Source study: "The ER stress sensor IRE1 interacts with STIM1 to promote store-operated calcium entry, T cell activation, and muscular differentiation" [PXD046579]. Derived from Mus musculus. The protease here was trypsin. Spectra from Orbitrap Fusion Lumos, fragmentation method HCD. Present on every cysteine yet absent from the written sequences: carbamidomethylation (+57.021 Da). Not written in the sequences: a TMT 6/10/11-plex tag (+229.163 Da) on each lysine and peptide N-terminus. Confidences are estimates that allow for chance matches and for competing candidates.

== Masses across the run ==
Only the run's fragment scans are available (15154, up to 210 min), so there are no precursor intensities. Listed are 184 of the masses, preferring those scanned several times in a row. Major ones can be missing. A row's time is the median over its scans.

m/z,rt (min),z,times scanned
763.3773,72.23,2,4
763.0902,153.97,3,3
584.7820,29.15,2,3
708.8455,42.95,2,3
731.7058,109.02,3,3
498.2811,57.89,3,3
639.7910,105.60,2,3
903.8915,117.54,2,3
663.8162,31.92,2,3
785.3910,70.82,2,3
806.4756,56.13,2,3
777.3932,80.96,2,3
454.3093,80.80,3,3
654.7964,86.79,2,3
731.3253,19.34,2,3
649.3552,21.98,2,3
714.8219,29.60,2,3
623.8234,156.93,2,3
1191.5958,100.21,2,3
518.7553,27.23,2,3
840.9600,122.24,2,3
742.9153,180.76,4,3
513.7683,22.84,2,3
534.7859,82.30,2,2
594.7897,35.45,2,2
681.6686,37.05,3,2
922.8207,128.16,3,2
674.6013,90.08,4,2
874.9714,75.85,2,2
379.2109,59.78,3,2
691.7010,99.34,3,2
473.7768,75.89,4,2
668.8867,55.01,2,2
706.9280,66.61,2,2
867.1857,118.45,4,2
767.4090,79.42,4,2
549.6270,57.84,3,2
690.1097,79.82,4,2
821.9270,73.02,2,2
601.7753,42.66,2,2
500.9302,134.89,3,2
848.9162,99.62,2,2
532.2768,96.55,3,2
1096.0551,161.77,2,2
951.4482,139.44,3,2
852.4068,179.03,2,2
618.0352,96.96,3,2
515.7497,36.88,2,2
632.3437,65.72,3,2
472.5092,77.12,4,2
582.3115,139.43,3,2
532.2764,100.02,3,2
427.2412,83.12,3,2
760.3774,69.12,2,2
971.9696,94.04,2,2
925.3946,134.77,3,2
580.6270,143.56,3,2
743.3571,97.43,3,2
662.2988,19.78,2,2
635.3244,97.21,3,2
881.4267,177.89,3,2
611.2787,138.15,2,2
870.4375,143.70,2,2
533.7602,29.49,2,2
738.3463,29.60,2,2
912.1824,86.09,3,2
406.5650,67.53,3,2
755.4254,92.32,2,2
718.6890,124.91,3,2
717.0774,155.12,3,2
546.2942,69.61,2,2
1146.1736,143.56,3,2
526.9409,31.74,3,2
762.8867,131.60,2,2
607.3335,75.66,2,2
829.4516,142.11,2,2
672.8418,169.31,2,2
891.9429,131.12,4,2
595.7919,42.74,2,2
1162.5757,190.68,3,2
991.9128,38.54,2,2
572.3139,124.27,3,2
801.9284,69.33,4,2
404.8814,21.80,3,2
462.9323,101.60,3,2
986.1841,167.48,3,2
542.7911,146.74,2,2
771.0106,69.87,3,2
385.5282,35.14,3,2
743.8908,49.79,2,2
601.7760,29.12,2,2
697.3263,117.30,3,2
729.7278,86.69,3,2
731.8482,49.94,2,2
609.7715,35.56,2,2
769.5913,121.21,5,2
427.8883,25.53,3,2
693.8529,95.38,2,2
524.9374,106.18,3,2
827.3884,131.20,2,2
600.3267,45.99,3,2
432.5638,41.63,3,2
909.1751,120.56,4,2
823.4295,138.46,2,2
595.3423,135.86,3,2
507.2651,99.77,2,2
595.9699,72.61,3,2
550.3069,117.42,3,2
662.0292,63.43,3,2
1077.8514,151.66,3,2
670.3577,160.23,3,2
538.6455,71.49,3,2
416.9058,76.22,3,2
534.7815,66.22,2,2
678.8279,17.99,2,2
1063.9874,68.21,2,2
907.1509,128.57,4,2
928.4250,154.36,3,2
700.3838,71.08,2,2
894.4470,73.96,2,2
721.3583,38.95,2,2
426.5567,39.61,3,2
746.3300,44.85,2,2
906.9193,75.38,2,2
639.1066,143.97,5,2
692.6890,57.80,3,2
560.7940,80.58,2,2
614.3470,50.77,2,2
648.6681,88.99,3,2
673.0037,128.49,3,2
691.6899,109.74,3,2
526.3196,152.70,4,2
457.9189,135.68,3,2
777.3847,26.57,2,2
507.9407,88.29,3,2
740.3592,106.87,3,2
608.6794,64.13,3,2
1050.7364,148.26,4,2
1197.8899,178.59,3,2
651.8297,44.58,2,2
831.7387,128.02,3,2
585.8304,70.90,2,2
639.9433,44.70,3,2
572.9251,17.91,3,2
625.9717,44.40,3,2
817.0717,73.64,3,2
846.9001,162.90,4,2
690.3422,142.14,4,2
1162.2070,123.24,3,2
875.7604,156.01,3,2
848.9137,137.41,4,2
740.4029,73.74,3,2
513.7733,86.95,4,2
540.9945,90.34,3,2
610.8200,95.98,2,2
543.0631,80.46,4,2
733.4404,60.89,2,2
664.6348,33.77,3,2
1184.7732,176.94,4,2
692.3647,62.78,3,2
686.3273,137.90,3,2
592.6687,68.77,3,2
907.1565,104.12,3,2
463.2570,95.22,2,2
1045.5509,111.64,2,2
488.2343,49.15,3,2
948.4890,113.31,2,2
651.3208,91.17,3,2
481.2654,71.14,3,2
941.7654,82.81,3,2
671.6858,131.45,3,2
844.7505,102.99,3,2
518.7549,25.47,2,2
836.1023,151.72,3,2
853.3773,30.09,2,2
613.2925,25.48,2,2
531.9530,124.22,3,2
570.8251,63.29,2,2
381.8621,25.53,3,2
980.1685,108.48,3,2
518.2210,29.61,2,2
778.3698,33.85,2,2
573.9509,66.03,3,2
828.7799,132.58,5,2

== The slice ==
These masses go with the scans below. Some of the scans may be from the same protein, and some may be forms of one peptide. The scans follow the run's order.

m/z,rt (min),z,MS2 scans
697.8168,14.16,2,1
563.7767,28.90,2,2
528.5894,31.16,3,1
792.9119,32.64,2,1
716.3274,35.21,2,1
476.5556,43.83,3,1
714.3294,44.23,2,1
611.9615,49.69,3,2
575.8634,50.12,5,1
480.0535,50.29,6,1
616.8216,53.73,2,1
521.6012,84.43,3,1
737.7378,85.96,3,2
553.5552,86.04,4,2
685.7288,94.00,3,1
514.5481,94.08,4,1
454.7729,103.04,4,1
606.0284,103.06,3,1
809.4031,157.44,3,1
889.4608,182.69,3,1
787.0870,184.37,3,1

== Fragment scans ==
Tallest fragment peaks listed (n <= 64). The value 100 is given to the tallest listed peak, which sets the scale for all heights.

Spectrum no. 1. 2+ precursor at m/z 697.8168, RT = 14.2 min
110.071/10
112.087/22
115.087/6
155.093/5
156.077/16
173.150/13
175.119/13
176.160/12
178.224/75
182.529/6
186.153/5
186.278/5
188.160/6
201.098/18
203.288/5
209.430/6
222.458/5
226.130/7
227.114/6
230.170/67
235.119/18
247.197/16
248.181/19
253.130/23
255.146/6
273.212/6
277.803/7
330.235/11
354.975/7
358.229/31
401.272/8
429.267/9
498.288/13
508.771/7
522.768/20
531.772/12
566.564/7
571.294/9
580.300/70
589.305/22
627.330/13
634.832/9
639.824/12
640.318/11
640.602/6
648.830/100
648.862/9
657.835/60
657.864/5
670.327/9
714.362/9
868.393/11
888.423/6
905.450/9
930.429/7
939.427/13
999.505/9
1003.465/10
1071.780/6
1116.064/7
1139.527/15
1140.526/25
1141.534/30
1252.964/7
Best candidate: QAS(+79.97)ESSSRPH
Posterior probability: 95%
Competing matches: none
Fragment ions: {"y1": 156.077, "y2": 253.130, "y6": 670.327, "b1": 358.229, "b2": 429.267, "y2-H2O": 235.119, "y8-H3PO4": 868.393, "y9-H3PO4": 939.427, "b3-H3PO4": 498.288, "b4-H3PO4": 627.330, "b5-H3PO4": 714.362, "b7-H3PO4": 888.423, "b8-H3PO4(2+)": 522.768, "b9-H3PO4(2+)": 571.294, "a1": 330.235, "a2": 401.272, "precursor-H3PO4(2+)": 648.830, "H immonium": 110.071, "R-NH3 immonium": 112.087, "whole tag": 230.170}

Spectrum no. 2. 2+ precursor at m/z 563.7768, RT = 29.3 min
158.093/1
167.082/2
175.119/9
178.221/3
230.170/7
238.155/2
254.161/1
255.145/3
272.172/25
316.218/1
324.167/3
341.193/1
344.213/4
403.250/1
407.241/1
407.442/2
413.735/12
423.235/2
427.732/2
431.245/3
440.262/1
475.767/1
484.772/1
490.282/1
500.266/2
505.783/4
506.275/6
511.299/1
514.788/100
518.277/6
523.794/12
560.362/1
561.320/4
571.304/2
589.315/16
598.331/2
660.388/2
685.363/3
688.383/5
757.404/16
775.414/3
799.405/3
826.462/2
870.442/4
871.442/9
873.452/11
Best candidate: NSSAVS(+79.97)PR
Posterior probability: 99%
Competing matches: none
Fragment ions: {"y1": 175.119, "y2": 272.172, "b1": 344.213, "b2": 431.245, "b3": 518.277, "b4": 589.315, "b5": 688.383, "y1-NH3": 158.093, "y2-H2O": 254.161, "y2-NH3": 255.145, "y3-H3PO4": 341.193, "y4-H3PO4": 440.262, "y5-H3PO4": 511.299, "y6-H3PO4": 598.331, "y7-H3PO4": 685.363, "b3-H2O": 500.266, "b4-H2O": 571.304, "b6-H3PO4": 757.404, "a1": 316.218, "a2": 403.250, "a3": 490.282, "a4": 561.320, "a5": 660.388, "precursor-H3PO4(2+)": 514.788, "whole tag": 230.170}

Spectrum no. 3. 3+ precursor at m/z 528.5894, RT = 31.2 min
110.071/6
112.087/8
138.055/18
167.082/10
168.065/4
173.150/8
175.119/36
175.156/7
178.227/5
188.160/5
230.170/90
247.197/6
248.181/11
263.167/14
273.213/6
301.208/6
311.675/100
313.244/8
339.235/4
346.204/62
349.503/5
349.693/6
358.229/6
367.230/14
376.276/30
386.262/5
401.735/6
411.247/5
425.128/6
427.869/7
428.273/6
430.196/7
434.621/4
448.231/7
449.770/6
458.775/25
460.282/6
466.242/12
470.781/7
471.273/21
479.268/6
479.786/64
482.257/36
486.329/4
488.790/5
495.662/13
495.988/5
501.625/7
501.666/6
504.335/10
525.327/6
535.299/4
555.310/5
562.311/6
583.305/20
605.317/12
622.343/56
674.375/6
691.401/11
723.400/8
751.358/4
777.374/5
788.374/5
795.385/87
Best candidate: HDTPDPS(+79.97)PPRR
Posterior probability: 99%
Competing matches: none
Fragment ions: {"y1": 175.119, "y3": 428.273, "y4": 525.327, "y4(2+)": 263.167, "b1": 367.230, "b2": 482.257, "b3": 583.305, "b5": 795.385, "y3-NH3": 411.247, "y6-H3PO4": 691.401, "y6-H3PO4(2+)": 346.204, "b5-H2O": 777.374, "a1": 339.235, "a3": 555.310, "H immonium": 110.071, "R-NH3 immonium": 112.087, "whole tag": 230.170}

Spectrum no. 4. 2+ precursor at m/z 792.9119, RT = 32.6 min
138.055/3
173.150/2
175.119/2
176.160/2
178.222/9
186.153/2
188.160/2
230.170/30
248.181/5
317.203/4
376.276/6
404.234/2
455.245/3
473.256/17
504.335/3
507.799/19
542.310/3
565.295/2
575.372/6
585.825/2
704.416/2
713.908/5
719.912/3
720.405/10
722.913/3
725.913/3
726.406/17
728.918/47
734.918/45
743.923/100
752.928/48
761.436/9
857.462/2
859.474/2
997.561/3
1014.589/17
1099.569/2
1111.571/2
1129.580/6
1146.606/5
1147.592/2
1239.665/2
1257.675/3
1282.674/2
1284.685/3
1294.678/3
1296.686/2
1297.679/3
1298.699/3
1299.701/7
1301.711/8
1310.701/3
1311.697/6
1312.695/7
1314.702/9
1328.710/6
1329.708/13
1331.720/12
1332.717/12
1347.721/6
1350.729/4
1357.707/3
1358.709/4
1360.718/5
Best candidate: SSS(+79.97)PRGEAQK
Posterior probability: 99%
Competing matches: none
Fragment ions: {"y1": 376.276, "y2": 504.335, "y3": 575.372, "y4": 704.416, "y5": 761.436, "y7": 1014.589, "y7(2+)": 507.799, "b1": 317.203, "b2": 404.234, "y7-NH3": 997.561, "y8-H3PO4(2+)": 542.310, "y9-H3PO4(2+)": 585.825, "b3-H3PO4": 473.256, "b5-H3PO4": 726.406, "b9-H3PO4": 1111.571, "precursor-H3PO4(2+)": 743.923, "whole tag": 230.170}

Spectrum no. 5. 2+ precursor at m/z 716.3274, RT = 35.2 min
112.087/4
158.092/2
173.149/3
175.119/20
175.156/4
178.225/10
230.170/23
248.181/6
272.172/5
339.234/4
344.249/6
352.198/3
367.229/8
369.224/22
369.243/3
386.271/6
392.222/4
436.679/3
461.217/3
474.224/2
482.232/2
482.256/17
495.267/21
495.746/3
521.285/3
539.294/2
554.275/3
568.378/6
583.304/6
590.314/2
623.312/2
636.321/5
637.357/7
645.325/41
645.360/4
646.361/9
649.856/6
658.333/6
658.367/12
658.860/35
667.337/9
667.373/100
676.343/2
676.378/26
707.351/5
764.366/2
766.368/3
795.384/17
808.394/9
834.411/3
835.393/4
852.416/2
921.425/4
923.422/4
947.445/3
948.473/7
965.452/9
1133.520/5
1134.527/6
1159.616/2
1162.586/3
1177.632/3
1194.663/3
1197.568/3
Best candidate: HDTPDTS(+79.97)PPR
Posterior probability: 90%
Competing matches: HDTPDT(+79.97)SPPR (10%)
The site of the modification is ambiguous.
Fragment ions (best match): {"y1": 175.119, "y2": 272.172, "y3": 369.224, "b1": 367.229, "b2": 482.256, "b3": 583.304, "b5": 795.384, "y1-NH3": 158.092, "y3-NH3": 352.198, "y5-H3PO4": 539.294, "y8-H3PO4": 852.416, "b7-H3PO4": 965.452, "a1": 339.234, "precursor-H3PO4(2+)": 667.337, "R-NH3 immonium": 112.087, "whole tag": 230.170}

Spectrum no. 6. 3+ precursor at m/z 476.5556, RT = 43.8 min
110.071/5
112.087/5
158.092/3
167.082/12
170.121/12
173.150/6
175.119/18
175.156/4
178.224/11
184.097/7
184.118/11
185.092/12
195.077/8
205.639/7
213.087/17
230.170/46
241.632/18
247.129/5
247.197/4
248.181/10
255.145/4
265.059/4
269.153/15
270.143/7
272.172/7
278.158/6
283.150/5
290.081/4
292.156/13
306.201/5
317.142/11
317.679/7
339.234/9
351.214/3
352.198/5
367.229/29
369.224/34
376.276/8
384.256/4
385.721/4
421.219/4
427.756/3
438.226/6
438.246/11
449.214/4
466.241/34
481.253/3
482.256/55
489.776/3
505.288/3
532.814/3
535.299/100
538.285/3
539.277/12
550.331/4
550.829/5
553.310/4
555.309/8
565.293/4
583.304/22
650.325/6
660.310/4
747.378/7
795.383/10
Against scan 3, this peptide measures about 156.10 Da lighter. Recurring here: scan 3's b1, b2, b3, b5 and y1. Moved by the same mass: scan 3's y3 to 272.172 (y2 here), y4 to 369.224 (y3 here).
Best candidate: HDTPDPS(+79.97)PPR
Posterior probability: 99%
Competing matches: none
Fragment ions: {"y1": 175.119, "y2": 272.172, "y3": 369.224, "y5(2+)": 317.142, "b1": 367.229, "b1(2+)": 184.118, "b2": 482.256, "b2(2+)": 241.632, "b3": 583.304, "b3(2+)": 292.156, "b5": 795.383, "y1-NH3": 158.092, "y2-NH3": 255.145, "y3-H2O": 351.214, "y3-NH3": 352.198, "y4-H3PO4": 438.246, "y5-H3PO4": 535.299, "y6-H3PO4": 650.325, "y7-H3PO4": 747.378, "b3-H2O": 565.293, "b3-H2O(2+)": 283.150, "a1": 339.234, "a3": 555.309, "internal PD-CO": 185.092, "internal PD": 213.087, "internal PS(+79.97)": 265.059, "H immonium": 110.071, "R-NH3 immonium": 112.087, "whole tag": 230.170}

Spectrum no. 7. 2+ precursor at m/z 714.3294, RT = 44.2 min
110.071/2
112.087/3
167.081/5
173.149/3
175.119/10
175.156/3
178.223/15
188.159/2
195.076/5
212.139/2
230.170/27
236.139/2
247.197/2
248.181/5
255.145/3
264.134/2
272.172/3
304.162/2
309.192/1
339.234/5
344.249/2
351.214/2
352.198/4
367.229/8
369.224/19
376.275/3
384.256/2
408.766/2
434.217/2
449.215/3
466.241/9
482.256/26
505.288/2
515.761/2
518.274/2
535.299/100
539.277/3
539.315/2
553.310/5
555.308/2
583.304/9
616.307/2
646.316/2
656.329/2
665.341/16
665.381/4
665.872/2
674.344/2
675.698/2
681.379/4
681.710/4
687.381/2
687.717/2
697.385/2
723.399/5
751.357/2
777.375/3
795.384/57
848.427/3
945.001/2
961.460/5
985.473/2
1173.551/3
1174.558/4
The same neutral mass as scan 6, at another charge and at about the same time. Recurring here: that scan's b1, b2, b3, b5, y1, y2 and y3.
Best candidate: HDTPDPS(+79.97)PPR
Posterior probability: 99%
Competing matches: none
Fragment ions: {"y1": 175.119, "y2": 272.172, "y3": 369.224, "b1": 367.229, "b2": 482.256, "b3": 583.304, "b5": 795.384, "y2-NH3": 255.145, "y3-H2O": 351.214, "y3-NH3": 352.198, "y5-H3PO4": 535.299, "y8-H3PO4": 848.427, "b5-H2O": 777.375, "b7-H3PO4": 961.460, "a1": 339.234, "a3": 555.308, "precursor-H3PO4(2+)": 665.341, "H immonium": 110.071, "R-NH3 immonium": 112.087, "whole tag": 230.170}

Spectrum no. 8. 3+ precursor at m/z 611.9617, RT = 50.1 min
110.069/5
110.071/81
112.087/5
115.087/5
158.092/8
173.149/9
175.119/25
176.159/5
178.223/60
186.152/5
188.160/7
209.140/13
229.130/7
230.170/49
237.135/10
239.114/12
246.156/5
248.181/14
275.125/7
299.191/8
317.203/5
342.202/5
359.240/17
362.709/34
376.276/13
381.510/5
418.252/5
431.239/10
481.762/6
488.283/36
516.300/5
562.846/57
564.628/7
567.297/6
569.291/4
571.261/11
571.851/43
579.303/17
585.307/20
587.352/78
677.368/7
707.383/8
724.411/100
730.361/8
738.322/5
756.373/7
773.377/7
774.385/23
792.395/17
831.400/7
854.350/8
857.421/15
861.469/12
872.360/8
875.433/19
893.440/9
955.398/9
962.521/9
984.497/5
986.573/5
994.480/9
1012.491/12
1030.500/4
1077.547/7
Best candidate: STS(+79.97)ATDTHHVELAR
Posterior probability: 85%
Competing matches: STSAT(+79.97)DTHHVELAR (5%)
The site of the modification is ambiguous.
Fragment ions (best match): {"y1": 175.119, "y2": 246.156, "y3": 359.240, "y4": 488.283, "y5": 587.352, "y6": 724.411, "y6(2+)": 362.709, "y7": 861.469, "y7(2+)": 431.239, "y8": 962.521, "y8(2+)": 481.762, "y9": 1077.547, "b1": 317.203, "b2": 418.252, "b6": 872.360, "b11(2+)": 738.322, "y1-NH3": 158.092, "y2-NH3": 229.130, "y6-NH3": 707.383, "b6-H3PO4": 774.385, "b6-H2O": 854.350, "b7-H3PO4": 875.433, "b7-H2O": 955.398, "b8-H3PO4": 1012.491, "precursor-H3PO4(3+)": 579.303, "internal HV-CO": 209.140, "internal HV": 237.135, "internal TH": 239.114, "internal HH": 275.125, "internal VEL": 342.202, "H immonium": 110.071, "R-NH3 immonium": 112.087, "whole tag": 230.170}

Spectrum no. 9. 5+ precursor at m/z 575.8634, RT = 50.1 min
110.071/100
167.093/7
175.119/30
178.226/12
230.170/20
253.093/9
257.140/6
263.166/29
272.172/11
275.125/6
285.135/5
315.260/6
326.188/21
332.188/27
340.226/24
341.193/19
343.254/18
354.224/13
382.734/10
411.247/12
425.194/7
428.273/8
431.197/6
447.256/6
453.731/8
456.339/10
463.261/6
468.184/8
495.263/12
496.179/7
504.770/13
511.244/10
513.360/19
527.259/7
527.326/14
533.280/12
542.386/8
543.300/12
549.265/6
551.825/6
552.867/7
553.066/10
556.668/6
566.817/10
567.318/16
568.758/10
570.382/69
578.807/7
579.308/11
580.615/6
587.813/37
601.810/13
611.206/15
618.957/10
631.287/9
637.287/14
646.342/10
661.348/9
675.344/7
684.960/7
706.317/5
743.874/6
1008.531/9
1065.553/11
Best candidate: LLGGHGEDGHFHHDDQDSS(+79.97)PPRR
Posterior probability: 70%
Competing matches: LLGGHGEDGHFHHDDQDS(+79.97)SPPRR (30%)
The site of the modification is ambiguous.
Fragment ions (best match): {"y1": 175.119, "y3": 428.273, "y4(2+)": 263.166, "b1": 343.254, "b2": 456.339, "b3": 513.360, "b4": 570.382, "b5(2+)": 354.224, "b6(2+)": 382.734, "b7(2+)": 447.256, "b8": 1008.531, "b8(2+)": 504.770, "b9": 1065.553, "b9(2+)": 533.280, "b10(2+)": 601.810, "b11(2+)": 675.344, "b12(2+)": 743.874, "y3-NH3": 411.247, "y6-H3PO4(2+)": 341.193, "a1": 315.260, "a4": 542.386, "internal HD": 253.093, "internal HF-CO": 257.140, "internal HH": 275.125, "internal HF": 285.135, "internal HDDQ": 496.179, "H immonium": 110.071, "whole tag": 230.170}

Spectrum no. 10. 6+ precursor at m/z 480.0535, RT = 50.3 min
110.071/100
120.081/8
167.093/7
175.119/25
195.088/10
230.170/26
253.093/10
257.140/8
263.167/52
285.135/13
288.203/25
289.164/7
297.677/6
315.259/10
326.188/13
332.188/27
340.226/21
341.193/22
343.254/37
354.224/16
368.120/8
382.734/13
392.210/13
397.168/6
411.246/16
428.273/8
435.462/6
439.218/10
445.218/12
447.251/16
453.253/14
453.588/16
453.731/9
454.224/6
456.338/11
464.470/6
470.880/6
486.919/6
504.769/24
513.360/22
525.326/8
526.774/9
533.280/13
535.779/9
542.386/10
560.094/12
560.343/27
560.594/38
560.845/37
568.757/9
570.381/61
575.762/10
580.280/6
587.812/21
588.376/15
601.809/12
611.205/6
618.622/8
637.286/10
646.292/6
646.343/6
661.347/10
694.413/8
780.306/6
Best candidate: LLGGHGEDGHFHHDDQDSS(+79.97)PPRR
Posterior probability: 95%
Competing matches: LLGGHGEDGHFHHDDQDS(+79.97)SPPRR (5%)
The site of the modification is ambiguous.
Fragment ions (best match): {"y1": 175.119, "y3": 428.273, "y4": 525.326, "y4(2+)": 263.167, "b1": 343.254, "b2": 456.338, "b3": 513.360, "b4": 570.381, "b5(2+)": 354.224, "b6(2+)": 382.734, "b7(2+)": 447.251, "b8(2+)": 504.769, "b9(2+)": 533.280, "b10(2+)": 601.809, "b14(3+)": 580.280, "b15(3+)": 618.622, "y3-NH3": 411.246, "y5-H3PO4(2+)": 297.677, "y6-H3PO4(2+)": 341.193, "y11-H3PO4(2+)": 646.292, "a1": 315.259, "a4": 542.386, "internal GH-CO": 167.093, "internal GH": 195.088, "internal HD": 253.093, "internal HF-CO": 257.140, "internal HF": 285.135, "internal HDD": 368.120, "H immonium": 110.071, "F immonium": 120.081, "whole tag": 230.170}

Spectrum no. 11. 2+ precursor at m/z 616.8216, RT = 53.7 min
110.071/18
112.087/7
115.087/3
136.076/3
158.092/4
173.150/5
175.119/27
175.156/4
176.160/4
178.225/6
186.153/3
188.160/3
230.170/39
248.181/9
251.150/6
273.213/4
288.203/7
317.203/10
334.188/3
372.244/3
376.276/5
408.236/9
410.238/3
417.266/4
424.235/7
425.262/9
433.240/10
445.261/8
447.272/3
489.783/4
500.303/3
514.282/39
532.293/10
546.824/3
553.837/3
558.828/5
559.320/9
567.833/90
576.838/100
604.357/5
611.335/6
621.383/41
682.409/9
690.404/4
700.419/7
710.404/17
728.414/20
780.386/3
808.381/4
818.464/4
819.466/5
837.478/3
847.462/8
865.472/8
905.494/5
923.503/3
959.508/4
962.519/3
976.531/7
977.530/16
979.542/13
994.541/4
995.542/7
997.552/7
Best candidate: SQS(+79.97)PVHLR
Posterior probability: 99%
Competing matches: none
Fragment ions: {"y1": 175.119, "y2": 288.203, "y3": 425.262, "y5": 621.383, "b1": 317.203, "b2": 445.261, "b5": 808.381, "y1-NH3": 158.092, "y3-NH3": 408.236, "y5-NH3": 604.357, "y6-H3PO4": 690.404, "y7-H3PO4": 818.464, "b3-H3PO4": 514.282, "b4-H3PO4": 611.335, "b5-H3PO4": 710.404, "b6-H3PO4": 847.462, "b6-H3PO4(2+)": 424.235, "a2": 417.266, "a5": 780.386, "precursor-H3PO4(2+)": 567.833, "internal HL": 251.150, "internal PVH": 334.188, "internal PVHL": 447.272, "H immonium": 110.071, "R-NH3 immonium": 112.087, "whole tag": 230.170}

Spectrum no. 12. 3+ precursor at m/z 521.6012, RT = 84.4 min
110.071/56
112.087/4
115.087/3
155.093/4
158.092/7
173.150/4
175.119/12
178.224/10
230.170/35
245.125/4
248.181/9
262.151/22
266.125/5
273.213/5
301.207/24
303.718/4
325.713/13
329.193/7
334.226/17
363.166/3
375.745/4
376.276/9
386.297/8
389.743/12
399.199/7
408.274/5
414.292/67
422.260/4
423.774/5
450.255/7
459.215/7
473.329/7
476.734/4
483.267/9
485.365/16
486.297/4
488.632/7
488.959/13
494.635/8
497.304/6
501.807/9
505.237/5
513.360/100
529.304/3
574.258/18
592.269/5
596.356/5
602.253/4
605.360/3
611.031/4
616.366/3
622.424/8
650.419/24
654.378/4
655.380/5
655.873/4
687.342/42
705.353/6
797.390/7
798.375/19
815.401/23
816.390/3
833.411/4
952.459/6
Best candidate: ALVHQLS(+79.97)NESR
Posterior probability: 99%
Competing matches: none
Fragment ions: {"y1": 175.119, "y2": 262.151, "y4": 505.237, "b1": 301.207, "b2": 414.292, "b3": 513.360, "b4": 650.419, "b4(2+)": 325.713, "b5(2+)": 389.743, "y1-NH3": 158.092, "y2-NH3": 245.125, "y5-H3PO4": 574.258, "y6-H3PO4": 687.342, "y7-H3PO4": 815.401, "y8-H3PO4": 952.459, "y8-H3PO4(2+)": 476.734, "a1": 273.213, "a2": 386.297, "a3": 485.365, "a4": 622.424, "internal HQ": 266.125, "H immonium": 110.071, "R-NH3 immonium": 112.087, "whole tag": 230.170}

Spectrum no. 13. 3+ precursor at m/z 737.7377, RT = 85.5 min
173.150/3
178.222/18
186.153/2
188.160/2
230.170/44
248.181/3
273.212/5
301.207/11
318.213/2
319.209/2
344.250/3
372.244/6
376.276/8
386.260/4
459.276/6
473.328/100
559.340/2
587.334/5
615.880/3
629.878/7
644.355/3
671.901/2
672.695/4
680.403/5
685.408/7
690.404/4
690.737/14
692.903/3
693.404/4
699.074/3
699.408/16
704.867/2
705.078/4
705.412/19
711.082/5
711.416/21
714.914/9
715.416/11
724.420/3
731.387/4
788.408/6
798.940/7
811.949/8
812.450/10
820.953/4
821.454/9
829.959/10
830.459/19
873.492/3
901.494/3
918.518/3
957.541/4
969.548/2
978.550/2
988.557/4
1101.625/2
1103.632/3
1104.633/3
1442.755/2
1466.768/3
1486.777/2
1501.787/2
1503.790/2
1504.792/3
Best candidate: AASQGSGLKTS(+79.97)PDPK
Posterior probability: 98%
Competing matches: none
Fragment ions: {"y1": 376.276, "y2": 473.328, "y4": 685.408, "b1": 301.207, "b2": 372.244, "b3": 459.276, "b4": 587.334, "b5": 644.355, "b6": 731.387, "b7": 788.408, "b8": 901.494, "b9(2+)": 629.878, "b10(2+)": 680.403, "b11-H3PO4(2+)": 714.914, "b13-H3PO4(2+)": 820.953, "a1": 273.212, "a2": 344.250, "a4": 559.340, "precursor-H3PO4(3+)": 705.078, "whole tag": 230.170, "b11-H3PO4(2+) isotope": 715.416}

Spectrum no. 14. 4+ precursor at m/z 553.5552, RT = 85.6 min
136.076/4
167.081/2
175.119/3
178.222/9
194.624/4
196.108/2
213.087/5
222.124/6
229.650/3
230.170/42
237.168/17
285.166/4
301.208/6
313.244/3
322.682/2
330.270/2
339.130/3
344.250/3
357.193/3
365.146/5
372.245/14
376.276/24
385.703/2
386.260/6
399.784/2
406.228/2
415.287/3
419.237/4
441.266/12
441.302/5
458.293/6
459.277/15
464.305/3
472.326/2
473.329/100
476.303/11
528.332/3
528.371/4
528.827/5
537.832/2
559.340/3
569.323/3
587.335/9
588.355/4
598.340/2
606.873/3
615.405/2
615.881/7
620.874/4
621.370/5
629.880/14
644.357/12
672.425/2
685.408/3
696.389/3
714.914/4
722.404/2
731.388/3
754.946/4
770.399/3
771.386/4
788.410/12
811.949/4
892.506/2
Same neutral mass as scan 13, at another charge and at about the same time. Shared peaks include that scan's b4, b5, b6, b7, b9(2+), y1, y2 and y4.
Best candidate: AASQGSGLKTS(+79.97)PDPK
Posterior probability: 80%
Competing matches: AASQGSGLKT(+79.97)SPDPK (15%)
The site of the modification is ambiguous.
Fragment ions (best match): {"y1": 376.276, "y2": 473.329, "y2(2+)": 237.168, "y3": 588.355, "y4": 685.408, "b1": 301.208, "b2": 372.245, "b3": 459.277, "b4": 587.335, "b5": 644.357, "b6": 731.388, "b7": 788.410, "b9(2+)": 629.880, "y7-H3PO4(2+)": 606.873, "b3-H2O": 441.266, "b4-H2O": 569.323, "b7-H2O": 770.399, "b7-NH3": 771.386, "b9-H2O(2+)": 620.874, "b9-NH3(2+)": 621.370, "b11-H3PO4(2+)": 714.914, "a2": 344.250, "a4": 559.340, "internal PD": 213.087, "internal GLK": 528.371, "internal SGLK": 615.405, "whole tag": 230.170}

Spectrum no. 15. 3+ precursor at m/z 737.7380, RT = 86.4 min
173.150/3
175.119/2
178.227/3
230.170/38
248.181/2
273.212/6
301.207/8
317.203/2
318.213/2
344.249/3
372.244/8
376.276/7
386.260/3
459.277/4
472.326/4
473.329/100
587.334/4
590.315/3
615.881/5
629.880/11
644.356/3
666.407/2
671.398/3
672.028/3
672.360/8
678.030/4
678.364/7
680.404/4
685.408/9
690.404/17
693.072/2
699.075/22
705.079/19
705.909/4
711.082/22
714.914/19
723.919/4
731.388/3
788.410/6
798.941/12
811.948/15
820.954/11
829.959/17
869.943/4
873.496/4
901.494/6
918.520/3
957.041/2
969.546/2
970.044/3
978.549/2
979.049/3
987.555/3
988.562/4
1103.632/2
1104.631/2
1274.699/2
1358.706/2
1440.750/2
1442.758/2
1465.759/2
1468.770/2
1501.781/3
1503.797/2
Same precursor as scan 13. Recurring here: that scan's b6, b7, b8, b9(2+), b10(2+), y1, y2 and y4.
Best candidate: AASQGSGLKTS(+79.97)PDPK
Posterior probability: 90%
Competing matches: AASQGSGLKT(+79.97)SPDPK (10%)
The site of the modification is ambiguous.
Fragment ions (best match): {"y1": 376.276, "y2": 473.329, "y4": 685.408, "b1": 301.207, "b2": 372.244, "b3": 459.277, "b4": 587.334, "b5": 644.356, "b6": 731.388, "b7": 788.410, "b8": 901.494, "b9(2+)": 629.880, "b10(2+)": 680.404, "b13(2+)": 869.943, "b10-H2O(2+)": 671.398, "b11-H3PO4(2+)": 714.914, "b13-H3PO4(2+)": 820.954, "a1": 273.212, "a2": 344.249, "a8": 873.496, "precursor-H3PO4(3+)": 705.079, "whole tag": 230.170}

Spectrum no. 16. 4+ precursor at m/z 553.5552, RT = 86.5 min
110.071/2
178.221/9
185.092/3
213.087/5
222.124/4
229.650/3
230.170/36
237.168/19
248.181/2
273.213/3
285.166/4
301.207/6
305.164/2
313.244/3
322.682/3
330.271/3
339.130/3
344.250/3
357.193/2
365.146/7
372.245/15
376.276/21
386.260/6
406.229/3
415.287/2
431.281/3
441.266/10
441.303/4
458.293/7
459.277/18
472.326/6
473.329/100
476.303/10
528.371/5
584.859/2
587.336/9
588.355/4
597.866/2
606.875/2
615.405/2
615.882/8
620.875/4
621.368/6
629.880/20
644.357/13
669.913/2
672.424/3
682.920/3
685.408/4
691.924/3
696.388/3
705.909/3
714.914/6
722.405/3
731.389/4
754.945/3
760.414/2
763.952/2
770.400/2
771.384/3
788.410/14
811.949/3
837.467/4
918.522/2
The same neutral mass as scan 13, in a different charge state. Shared peaks include scan 13's b4, b5, b6, b7, b9(2+), y1, y2 and y4.
Best candidate: AASQGSGLKTS(+79.97)PDPK
Posterior probability: 85%
Competing matches: AASQGSGLKT(+79.97)SPDPK (15%)
The site of the modification is ambiguous.
Fragment ions (best match): {"y1": 376.276, "y2": 473.329, "y2(2+)": 237.168, "y3": 588.355, "y4": 685.408, "b1": 301.207, "b2": 372.245, "b3": 459.277, "b4": 587.336, "b5": 644.357, "b6": 731.389, "b7": 788.410, "b9(2+)": 629.880, "y7-H3PO4(2+)": 606.875, "y9-H3PO4(2+)": 691.924, "y11-H3PO4(2+)": 763.952, "b3-H2O": 441.266, "b7-H2O": 770.400, "b7-NH3": 771.384, "b9-H2O(2+)": 620.875, "b9-NH3(2+)": 621.368, "b11-H3PO4(2+)": 714.914, "a1": 273.213, "a2": 344.250, "a3": 431.281, "a7": 760.414, "internal PD-CO": 185.092, "internal PD": 213.087, "internal GLK": 528.371, "internal SGLK": 615.405, "whole tag": 230.170}

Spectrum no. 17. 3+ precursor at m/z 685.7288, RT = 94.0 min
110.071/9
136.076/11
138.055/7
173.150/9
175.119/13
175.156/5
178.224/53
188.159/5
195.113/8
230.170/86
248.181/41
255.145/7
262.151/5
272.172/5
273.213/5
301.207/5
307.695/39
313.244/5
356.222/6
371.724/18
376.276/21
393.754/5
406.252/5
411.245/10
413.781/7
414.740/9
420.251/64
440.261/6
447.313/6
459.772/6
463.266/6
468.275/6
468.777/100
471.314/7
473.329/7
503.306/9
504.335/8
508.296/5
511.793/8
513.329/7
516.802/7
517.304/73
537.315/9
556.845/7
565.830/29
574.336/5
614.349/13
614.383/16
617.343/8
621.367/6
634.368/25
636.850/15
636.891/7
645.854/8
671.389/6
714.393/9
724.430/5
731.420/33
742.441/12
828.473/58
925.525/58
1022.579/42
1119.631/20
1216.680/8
Best candidate: RIDQPPPPPPPPPPAPR
Posterior probability: 99%
Competing matches: none
Fragment ions: {"y1": 175.119, "y2": 272.172, "y4": 440.261, "y5": 537.315, "y6": 634.368, "y7": 731.420, "y8": 828.473, "y8(2+)": 414.740, "y9": 925.525, "y9(2+)": 463.266, "y10": 1022.579, "y10(2+)": 511.793, "y11": 1119.631, "y12": 1216.680, "b3": 614.383, "b3(2+)": 307.695, "b4": 742.441, "b4(2+)": 371.724, "b5(2+)": 420.251, "b6(2+)": 468.777, "b7(2+)": 517.304, "b8(2+)": 565.830, "y2-NH3": 255.145, "y6-NH3": 617.343, "y7-NH3": 714.393, "b4-H2O": 724.430, "b5-H2O(2+)": 411.245, "b6-H2O(2+)": 459.772, "b7-H2O(2+)": 508.296, "internal PP": 195.113, "whole tag": 230.170}

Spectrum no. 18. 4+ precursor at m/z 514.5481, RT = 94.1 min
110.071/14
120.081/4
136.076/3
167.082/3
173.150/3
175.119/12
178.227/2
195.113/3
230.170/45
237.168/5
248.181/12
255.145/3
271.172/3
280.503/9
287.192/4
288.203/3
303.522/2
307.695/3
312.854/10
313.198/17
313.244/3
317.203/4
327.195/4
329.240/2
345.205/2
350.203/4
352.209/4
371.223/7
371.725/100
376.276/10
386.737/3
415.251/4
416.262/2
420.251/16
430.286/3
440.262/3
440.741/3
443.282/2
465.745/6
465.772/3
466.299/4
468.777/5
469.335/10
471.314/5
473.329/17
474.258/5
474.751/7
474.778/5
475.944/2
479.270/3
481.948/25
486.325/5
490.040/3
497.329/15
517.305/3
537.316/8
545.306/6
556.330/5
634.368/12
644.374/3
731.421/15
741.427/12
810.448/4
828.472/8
Same neutral mass as scan 17, at another charge and at about the same time. Recurring here: scan 17's b6(2+), b7(2+), y1, y4, y5, y6, y7 and y8.
Best candidate: RIDQPPPPPPPPPPAPR
Posterior probability: 99%
Competing matches: none
Fragment ions: {"y1": 175.119, "y4": 440.262, "y5": 537.316, "y6": 634.368, "y7": 731.421, "y8": 828.472, "b3(2+)": 307.695, "b4(2+)": 371.725, "b5(2+)": 420.251, "b6(2+)": 468.777, "b7(2+)": 517.305, "y2-NH3": 255.145, "whole tag": 230.170}

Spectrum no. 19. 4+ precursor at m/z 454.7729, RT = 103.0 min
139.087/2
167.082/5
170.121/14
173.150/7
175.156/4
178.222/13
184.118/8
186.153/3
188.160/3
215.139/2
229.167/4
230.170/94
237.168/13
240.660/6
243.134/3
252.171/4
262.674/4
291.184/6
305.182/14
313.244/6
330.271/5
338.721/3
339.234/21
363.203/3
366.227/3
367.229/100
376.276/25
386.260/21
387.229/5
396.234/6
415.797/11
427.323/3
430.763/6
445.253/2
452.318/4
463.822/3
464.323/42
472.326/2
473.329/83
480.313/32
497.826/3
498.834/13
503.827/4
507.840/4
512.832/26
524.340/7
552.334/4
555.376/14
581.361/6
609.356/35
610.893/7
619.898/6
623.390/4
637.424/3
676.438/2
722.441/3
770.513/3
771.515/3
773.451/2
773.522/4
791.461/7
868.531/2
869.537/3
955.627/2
Best candidate: HLELS(+79.97)PKPK
Posterior probability: 99%
Competing matches: none
Fragment ions: {"y1": 376.276, "y2": 473.329, "y2(2+)": 237.168, "y3(2+)": 415.797, "y4(2+)": 464.323, "b1": 367.229, "b1(2+)": 184.118, "b2": 480.313, "b2(2+)": 240.660, "b3": 609.356, "b3(2+)": 305.182, "b4": 722.441, "y5-H3PO4(2+)": 498.834, "y6-H3PO4(2+)": 555.376, "y7-H3PO4(2+)": 619.898, "y8-H3PO4(2+)": 676.438, "b5-H3PO4": 791.461, "b5-H3PO4(2+)": 396.234, "b7-H3PO4(2+)": 623.390, "a1": 339.234, "a2": 452.318, "a3": 581.361, "internal LE-CO": 215.139, "internal LE": 243.134, "whole tag": 230.170}

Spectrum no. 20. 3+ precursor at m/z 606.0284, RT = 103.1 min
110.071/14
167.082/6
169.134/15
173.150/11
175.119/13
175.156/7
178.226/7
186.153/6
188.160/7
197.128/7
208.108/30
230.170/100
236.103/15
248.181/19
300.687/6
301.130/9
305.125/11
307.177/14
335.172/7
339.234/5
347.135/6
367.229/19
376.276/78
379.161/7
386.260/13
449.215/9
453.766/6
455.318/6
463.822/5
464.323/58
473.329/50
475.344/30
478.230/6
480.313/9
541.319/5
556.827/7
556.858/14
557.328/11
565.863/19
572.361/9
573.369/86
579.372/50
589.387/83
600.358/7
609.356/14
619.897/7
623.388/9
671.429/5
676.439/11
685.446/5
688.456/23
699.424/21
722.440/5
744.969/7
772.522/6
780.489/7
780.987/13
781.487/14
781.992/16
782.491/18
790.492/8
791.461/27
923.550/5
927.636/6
The same neutral mass as scan 19, in a different charge state and at about the same time. Shared peaks include scan 19's b1, b2, b3, b4, y1, y2 and y4(2+).
Best candidate: HLELS(+79.97)PKPK
Posterior probability: 99%
Competing matches: none
Fragment ions: {"y1": 376.276, "y2": 473.329, "y4": 927.636, "y4(2+)": 464.323, "b1": 367.229, "b2": 480.313, "b3": 609.356, "b4": 722.440, "y2-H2O": 455.318, "y7-H3PO4(2+)": 619.897, "y8-H3PO4(2+)": 676.439, "b5-H3PO4": 791.461, "b7-H3PO4(2+)": 623.388, "a1": 339.234, "precursor-H3PO4(3+)": 573.369, "precursor-NH3(3+)": 600.358, "H immonium": 110.071, "whole tag": 230.170}

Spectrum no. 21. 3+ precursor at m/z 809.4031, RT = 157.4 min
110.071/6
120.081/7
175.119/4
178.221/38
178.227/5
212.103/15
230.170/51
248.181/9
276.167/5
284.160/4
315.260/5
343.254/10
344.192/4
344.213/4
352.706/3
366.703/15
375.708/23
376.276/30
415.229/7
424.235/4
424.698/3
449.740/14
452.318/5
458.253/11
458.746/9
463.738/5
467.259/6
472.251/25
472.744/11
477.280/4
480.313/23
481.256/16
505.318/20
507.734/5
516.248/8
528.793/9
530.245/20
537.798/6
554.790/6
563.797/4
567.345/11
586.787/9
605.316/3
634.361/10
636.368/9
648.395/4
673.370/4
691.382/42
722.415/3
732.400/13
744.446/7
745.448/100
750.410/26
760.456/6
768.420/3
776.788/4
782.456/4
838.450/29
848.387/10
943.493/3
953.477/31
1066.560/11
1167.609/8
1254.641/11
Best candidate: LHSS(+79.97)NPNLSTLDFGEEK
Posterior probability: 95%
Competing matches: none
Fragment ions: {"y1": 376.276, "y2": 505.318, "y3": 634.361, "y4": 691.382, "y5": 838.450, "y6": 953.477, "y7": 1066.560, "y8": 1167.609, "y9": 1254.641, "b1": 343.254, "b2": 480.313, "b3": 567.345, "b5": 848.387, "b5(2+)": 424.698, "b7(2+)": 530.245, "b8(2+)": 586.787, "y4-H2O": 673.370, "b4-H3PO4": 636.368, "b5-H3PO4": 750.410, "b5-H3PO4(2+)": 375.708, "b6-H3PO4(2+)": 424.235, "b7-H3PO4(2+)": 481.256, "b8-H3PO4(2+)": 537.798, "a1": 315.260, "a2": 452.318, "internal NP": 212.103, "H immonium": 110.071, "F immonium": 120.081, "whole tag": 230.170}

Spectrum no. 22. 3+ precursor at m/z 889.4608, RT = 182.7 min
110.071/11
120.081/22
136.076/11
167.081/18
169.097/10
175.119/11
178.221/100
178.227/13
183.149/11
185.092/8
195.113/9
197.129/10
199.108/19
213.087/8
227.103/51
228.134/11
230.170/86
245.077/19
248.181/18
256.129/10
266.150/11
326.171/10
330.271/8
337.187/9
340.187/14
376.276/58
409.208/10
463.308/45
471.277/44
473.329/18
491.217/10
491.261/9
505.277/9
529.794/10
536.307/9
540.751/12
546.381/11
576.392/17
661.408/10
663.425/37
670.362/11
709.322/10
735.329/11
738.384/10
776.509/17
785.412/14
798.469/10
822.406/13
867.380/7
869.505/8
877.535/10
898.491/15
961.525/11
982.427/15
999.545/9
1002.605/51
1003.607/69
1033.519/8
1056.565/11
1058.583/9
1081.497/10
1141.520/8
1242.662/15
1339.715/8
Best candidate: ATS(+79.97)PSNNVDEVQIPEISLSK
Posterior probability: 80%
Competing matches: AT(+79.97)SPSNNVDEVQIPEISLSK (10%)
The site of the modification is ambiguous.
Fragment ions (best match): {"y1": 376.276, "y2": 463.308, "y3": 576.392, "y4": 663.425, "y5": 776.509, "y7": 1002.605, "b6": 867.380, "b3-H3PO4": 471.277, "b5-H2O": 735.329, "internal IPE": 340.187, "whole tag": 230.170}

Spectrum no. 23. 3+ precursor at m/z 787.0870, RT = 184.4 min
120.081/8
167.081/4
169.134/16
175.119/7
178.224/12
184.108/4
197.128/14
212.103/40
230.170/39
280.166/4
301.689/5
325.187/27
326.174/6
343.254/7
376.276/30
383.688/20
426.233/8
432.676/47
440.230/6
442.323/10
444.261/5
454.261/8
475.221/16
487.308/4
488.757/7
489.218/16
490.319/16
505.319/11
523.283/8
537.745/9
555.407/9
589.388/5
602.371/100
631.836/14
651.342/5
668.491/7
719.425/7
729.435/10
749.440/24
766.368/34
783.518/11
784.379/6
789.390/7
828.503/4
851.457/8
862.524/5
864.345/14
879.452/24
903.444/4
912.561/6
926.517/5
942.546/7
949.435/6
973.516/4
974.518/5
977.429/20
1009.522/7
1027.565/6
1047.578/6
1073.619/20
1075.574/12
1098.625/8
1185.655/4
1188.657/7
Best candidate: SHS(+79.97)QDIPVIPNLFPEK
Posterior probability: 95%
Competing matches: none
Fragment ions: {"y1": 376.276, "y2": 505.319, "y3": 602.371, "y3(2+)": 301.689, "y4": 749.440, "y5": 862.524, "y7": 1073.619, "b2": 454.261, "b5": 864.345, "b5(2+)": 432.676, "b6": 977.429, "b6(2+)": 489.218, "b7(2+)": 537.745, "b13(2+)": 879.452, "y2-H2O": 487.308, "b3-H3PO4": 523.283, "b4-H3PO4": 651.342, "b4-H3PO4(2+)": 326.174, "b5-H3PO4": 766.368, "b5-H3PO4(2+)": 383.688, "b6-H3PO4(2+)": 440.230, "b7-H3PO4(2+)": 488.757, "b8-H3PO4": 1075.574, "b9-H3PO4": 1188.657, "a6": 949.435, "internal PV-CO": 169.134, "internal PN-CO": 184.108, "internal PV": 197.128, "internal PN": 212.103, "internal IPN": 325.187, "F immonium": 120.081, "whole tag": 230.170}
Likely co-fragmented peptide: GTVIEVNVSELGLVTQGGK, 3+, precursor 786.79. Ions: y3 490.319, y5 719.425, b5 729.435, b6 828.503, b7 942.546

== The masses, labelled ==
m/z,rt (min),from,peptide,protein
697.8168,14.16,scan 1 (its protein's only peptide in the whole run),QAS(+79.97)ESSSRPH,Uck2 (rests on one peptide)
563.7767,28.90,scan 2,NSSAVS(+79.97)PR,Bud13
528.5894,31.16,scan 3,HDTPDPS(+79.97)PPRR,Bud13
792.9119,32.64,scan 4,SSS(+79.97)PRGEAQK,Spen
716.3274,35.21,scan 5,HDTPDTS(+79.97)PPR (site uncertain),Bud13
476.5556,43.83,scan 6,HDTPDPS(+79.97)PPR,Bud13
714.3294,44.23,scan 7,HDTPDPS(+79.97)PPR,Bud13
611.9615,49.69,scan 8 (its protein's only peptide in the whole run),STS(+79.97)ATDTHHVELAR (site uncertain),Bckdk (rests on one peptide)
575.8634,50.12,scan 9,LLGGHGEDGHFHHDDQDSS(+79.97)PPRR (site uncertain),Bud13
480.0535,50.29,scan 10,LLGGHGEDGHFHHDDQDSS(+79.97)PPRR (site uncertain),Bud13
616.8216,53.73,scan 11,SQS(+79.97)PVHLR,Spen
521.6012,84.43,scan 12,ALVHQLS(+79.97)NESR,Osbpl3
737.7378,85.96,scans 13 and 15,AASQGSGLKTS(+79.97)PDPK,Knop1
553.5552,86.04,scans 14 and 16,AASQGSGLKTS(+79.97)PDPK (site uncertain),Knop1
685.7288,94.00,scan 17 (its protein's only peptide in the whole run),RIDQPPPPPPPPPPAPR,Dab2ip (rests on one peptide)
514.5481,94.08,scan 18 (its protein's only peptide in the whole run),RIDQPPPPPPPPPPAPR,Dab2ip (rests on one peptide)
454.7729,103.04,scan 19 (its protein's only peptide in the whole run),HLELS(+79.97)PKPK,Spidr (rests on one peptide)
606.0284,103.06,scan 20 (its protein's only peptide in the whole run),HLELS(+79.97)PKPK,Spidr (rests on one peptide)
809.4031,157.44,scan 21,LHSS(+79.97)NPNLSTLDFGEEK,Osbpl3
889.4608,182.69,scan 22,ATS(+79.97)PSNNVDEVQIPEISLSK (site uncertain),Knop1
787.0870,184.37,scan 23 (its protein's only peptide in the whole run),SHS(+79.97)QDIPVIPNLFPEK,Slc5a6 (rests on one peptide)

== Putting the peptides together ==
- Scans 2, 3, 5, 6, 7, 9 and 10: 5 peptides of BUD13 homolog (Bud13, Q8R149). These scans cover residues 104-126, 129-138, 142-151, 181-191 and 246-253 of its 637 residues.
- Scans 4 and 11: 2 peptides of Msx2-interacting protein (Spen, Q62504). These scans cover residues 747-754 and 1873-1882 of its 3644 residues.
- Scans 12 and 21: 2 peptides of Oxysterol-binding protein-related protein 3 (Osbpl3, Q9DBS9). These scans cover residues 269-285 and 399-409 of its 855 residues.
- Scans 13, 14, 15, 16 and 22: 2 peptides of Lysine-rich nucleolar protein 1 (Knop1, Q9Z2Q2). These scans cover residues 55-74 and 132-146 of its 478 residues.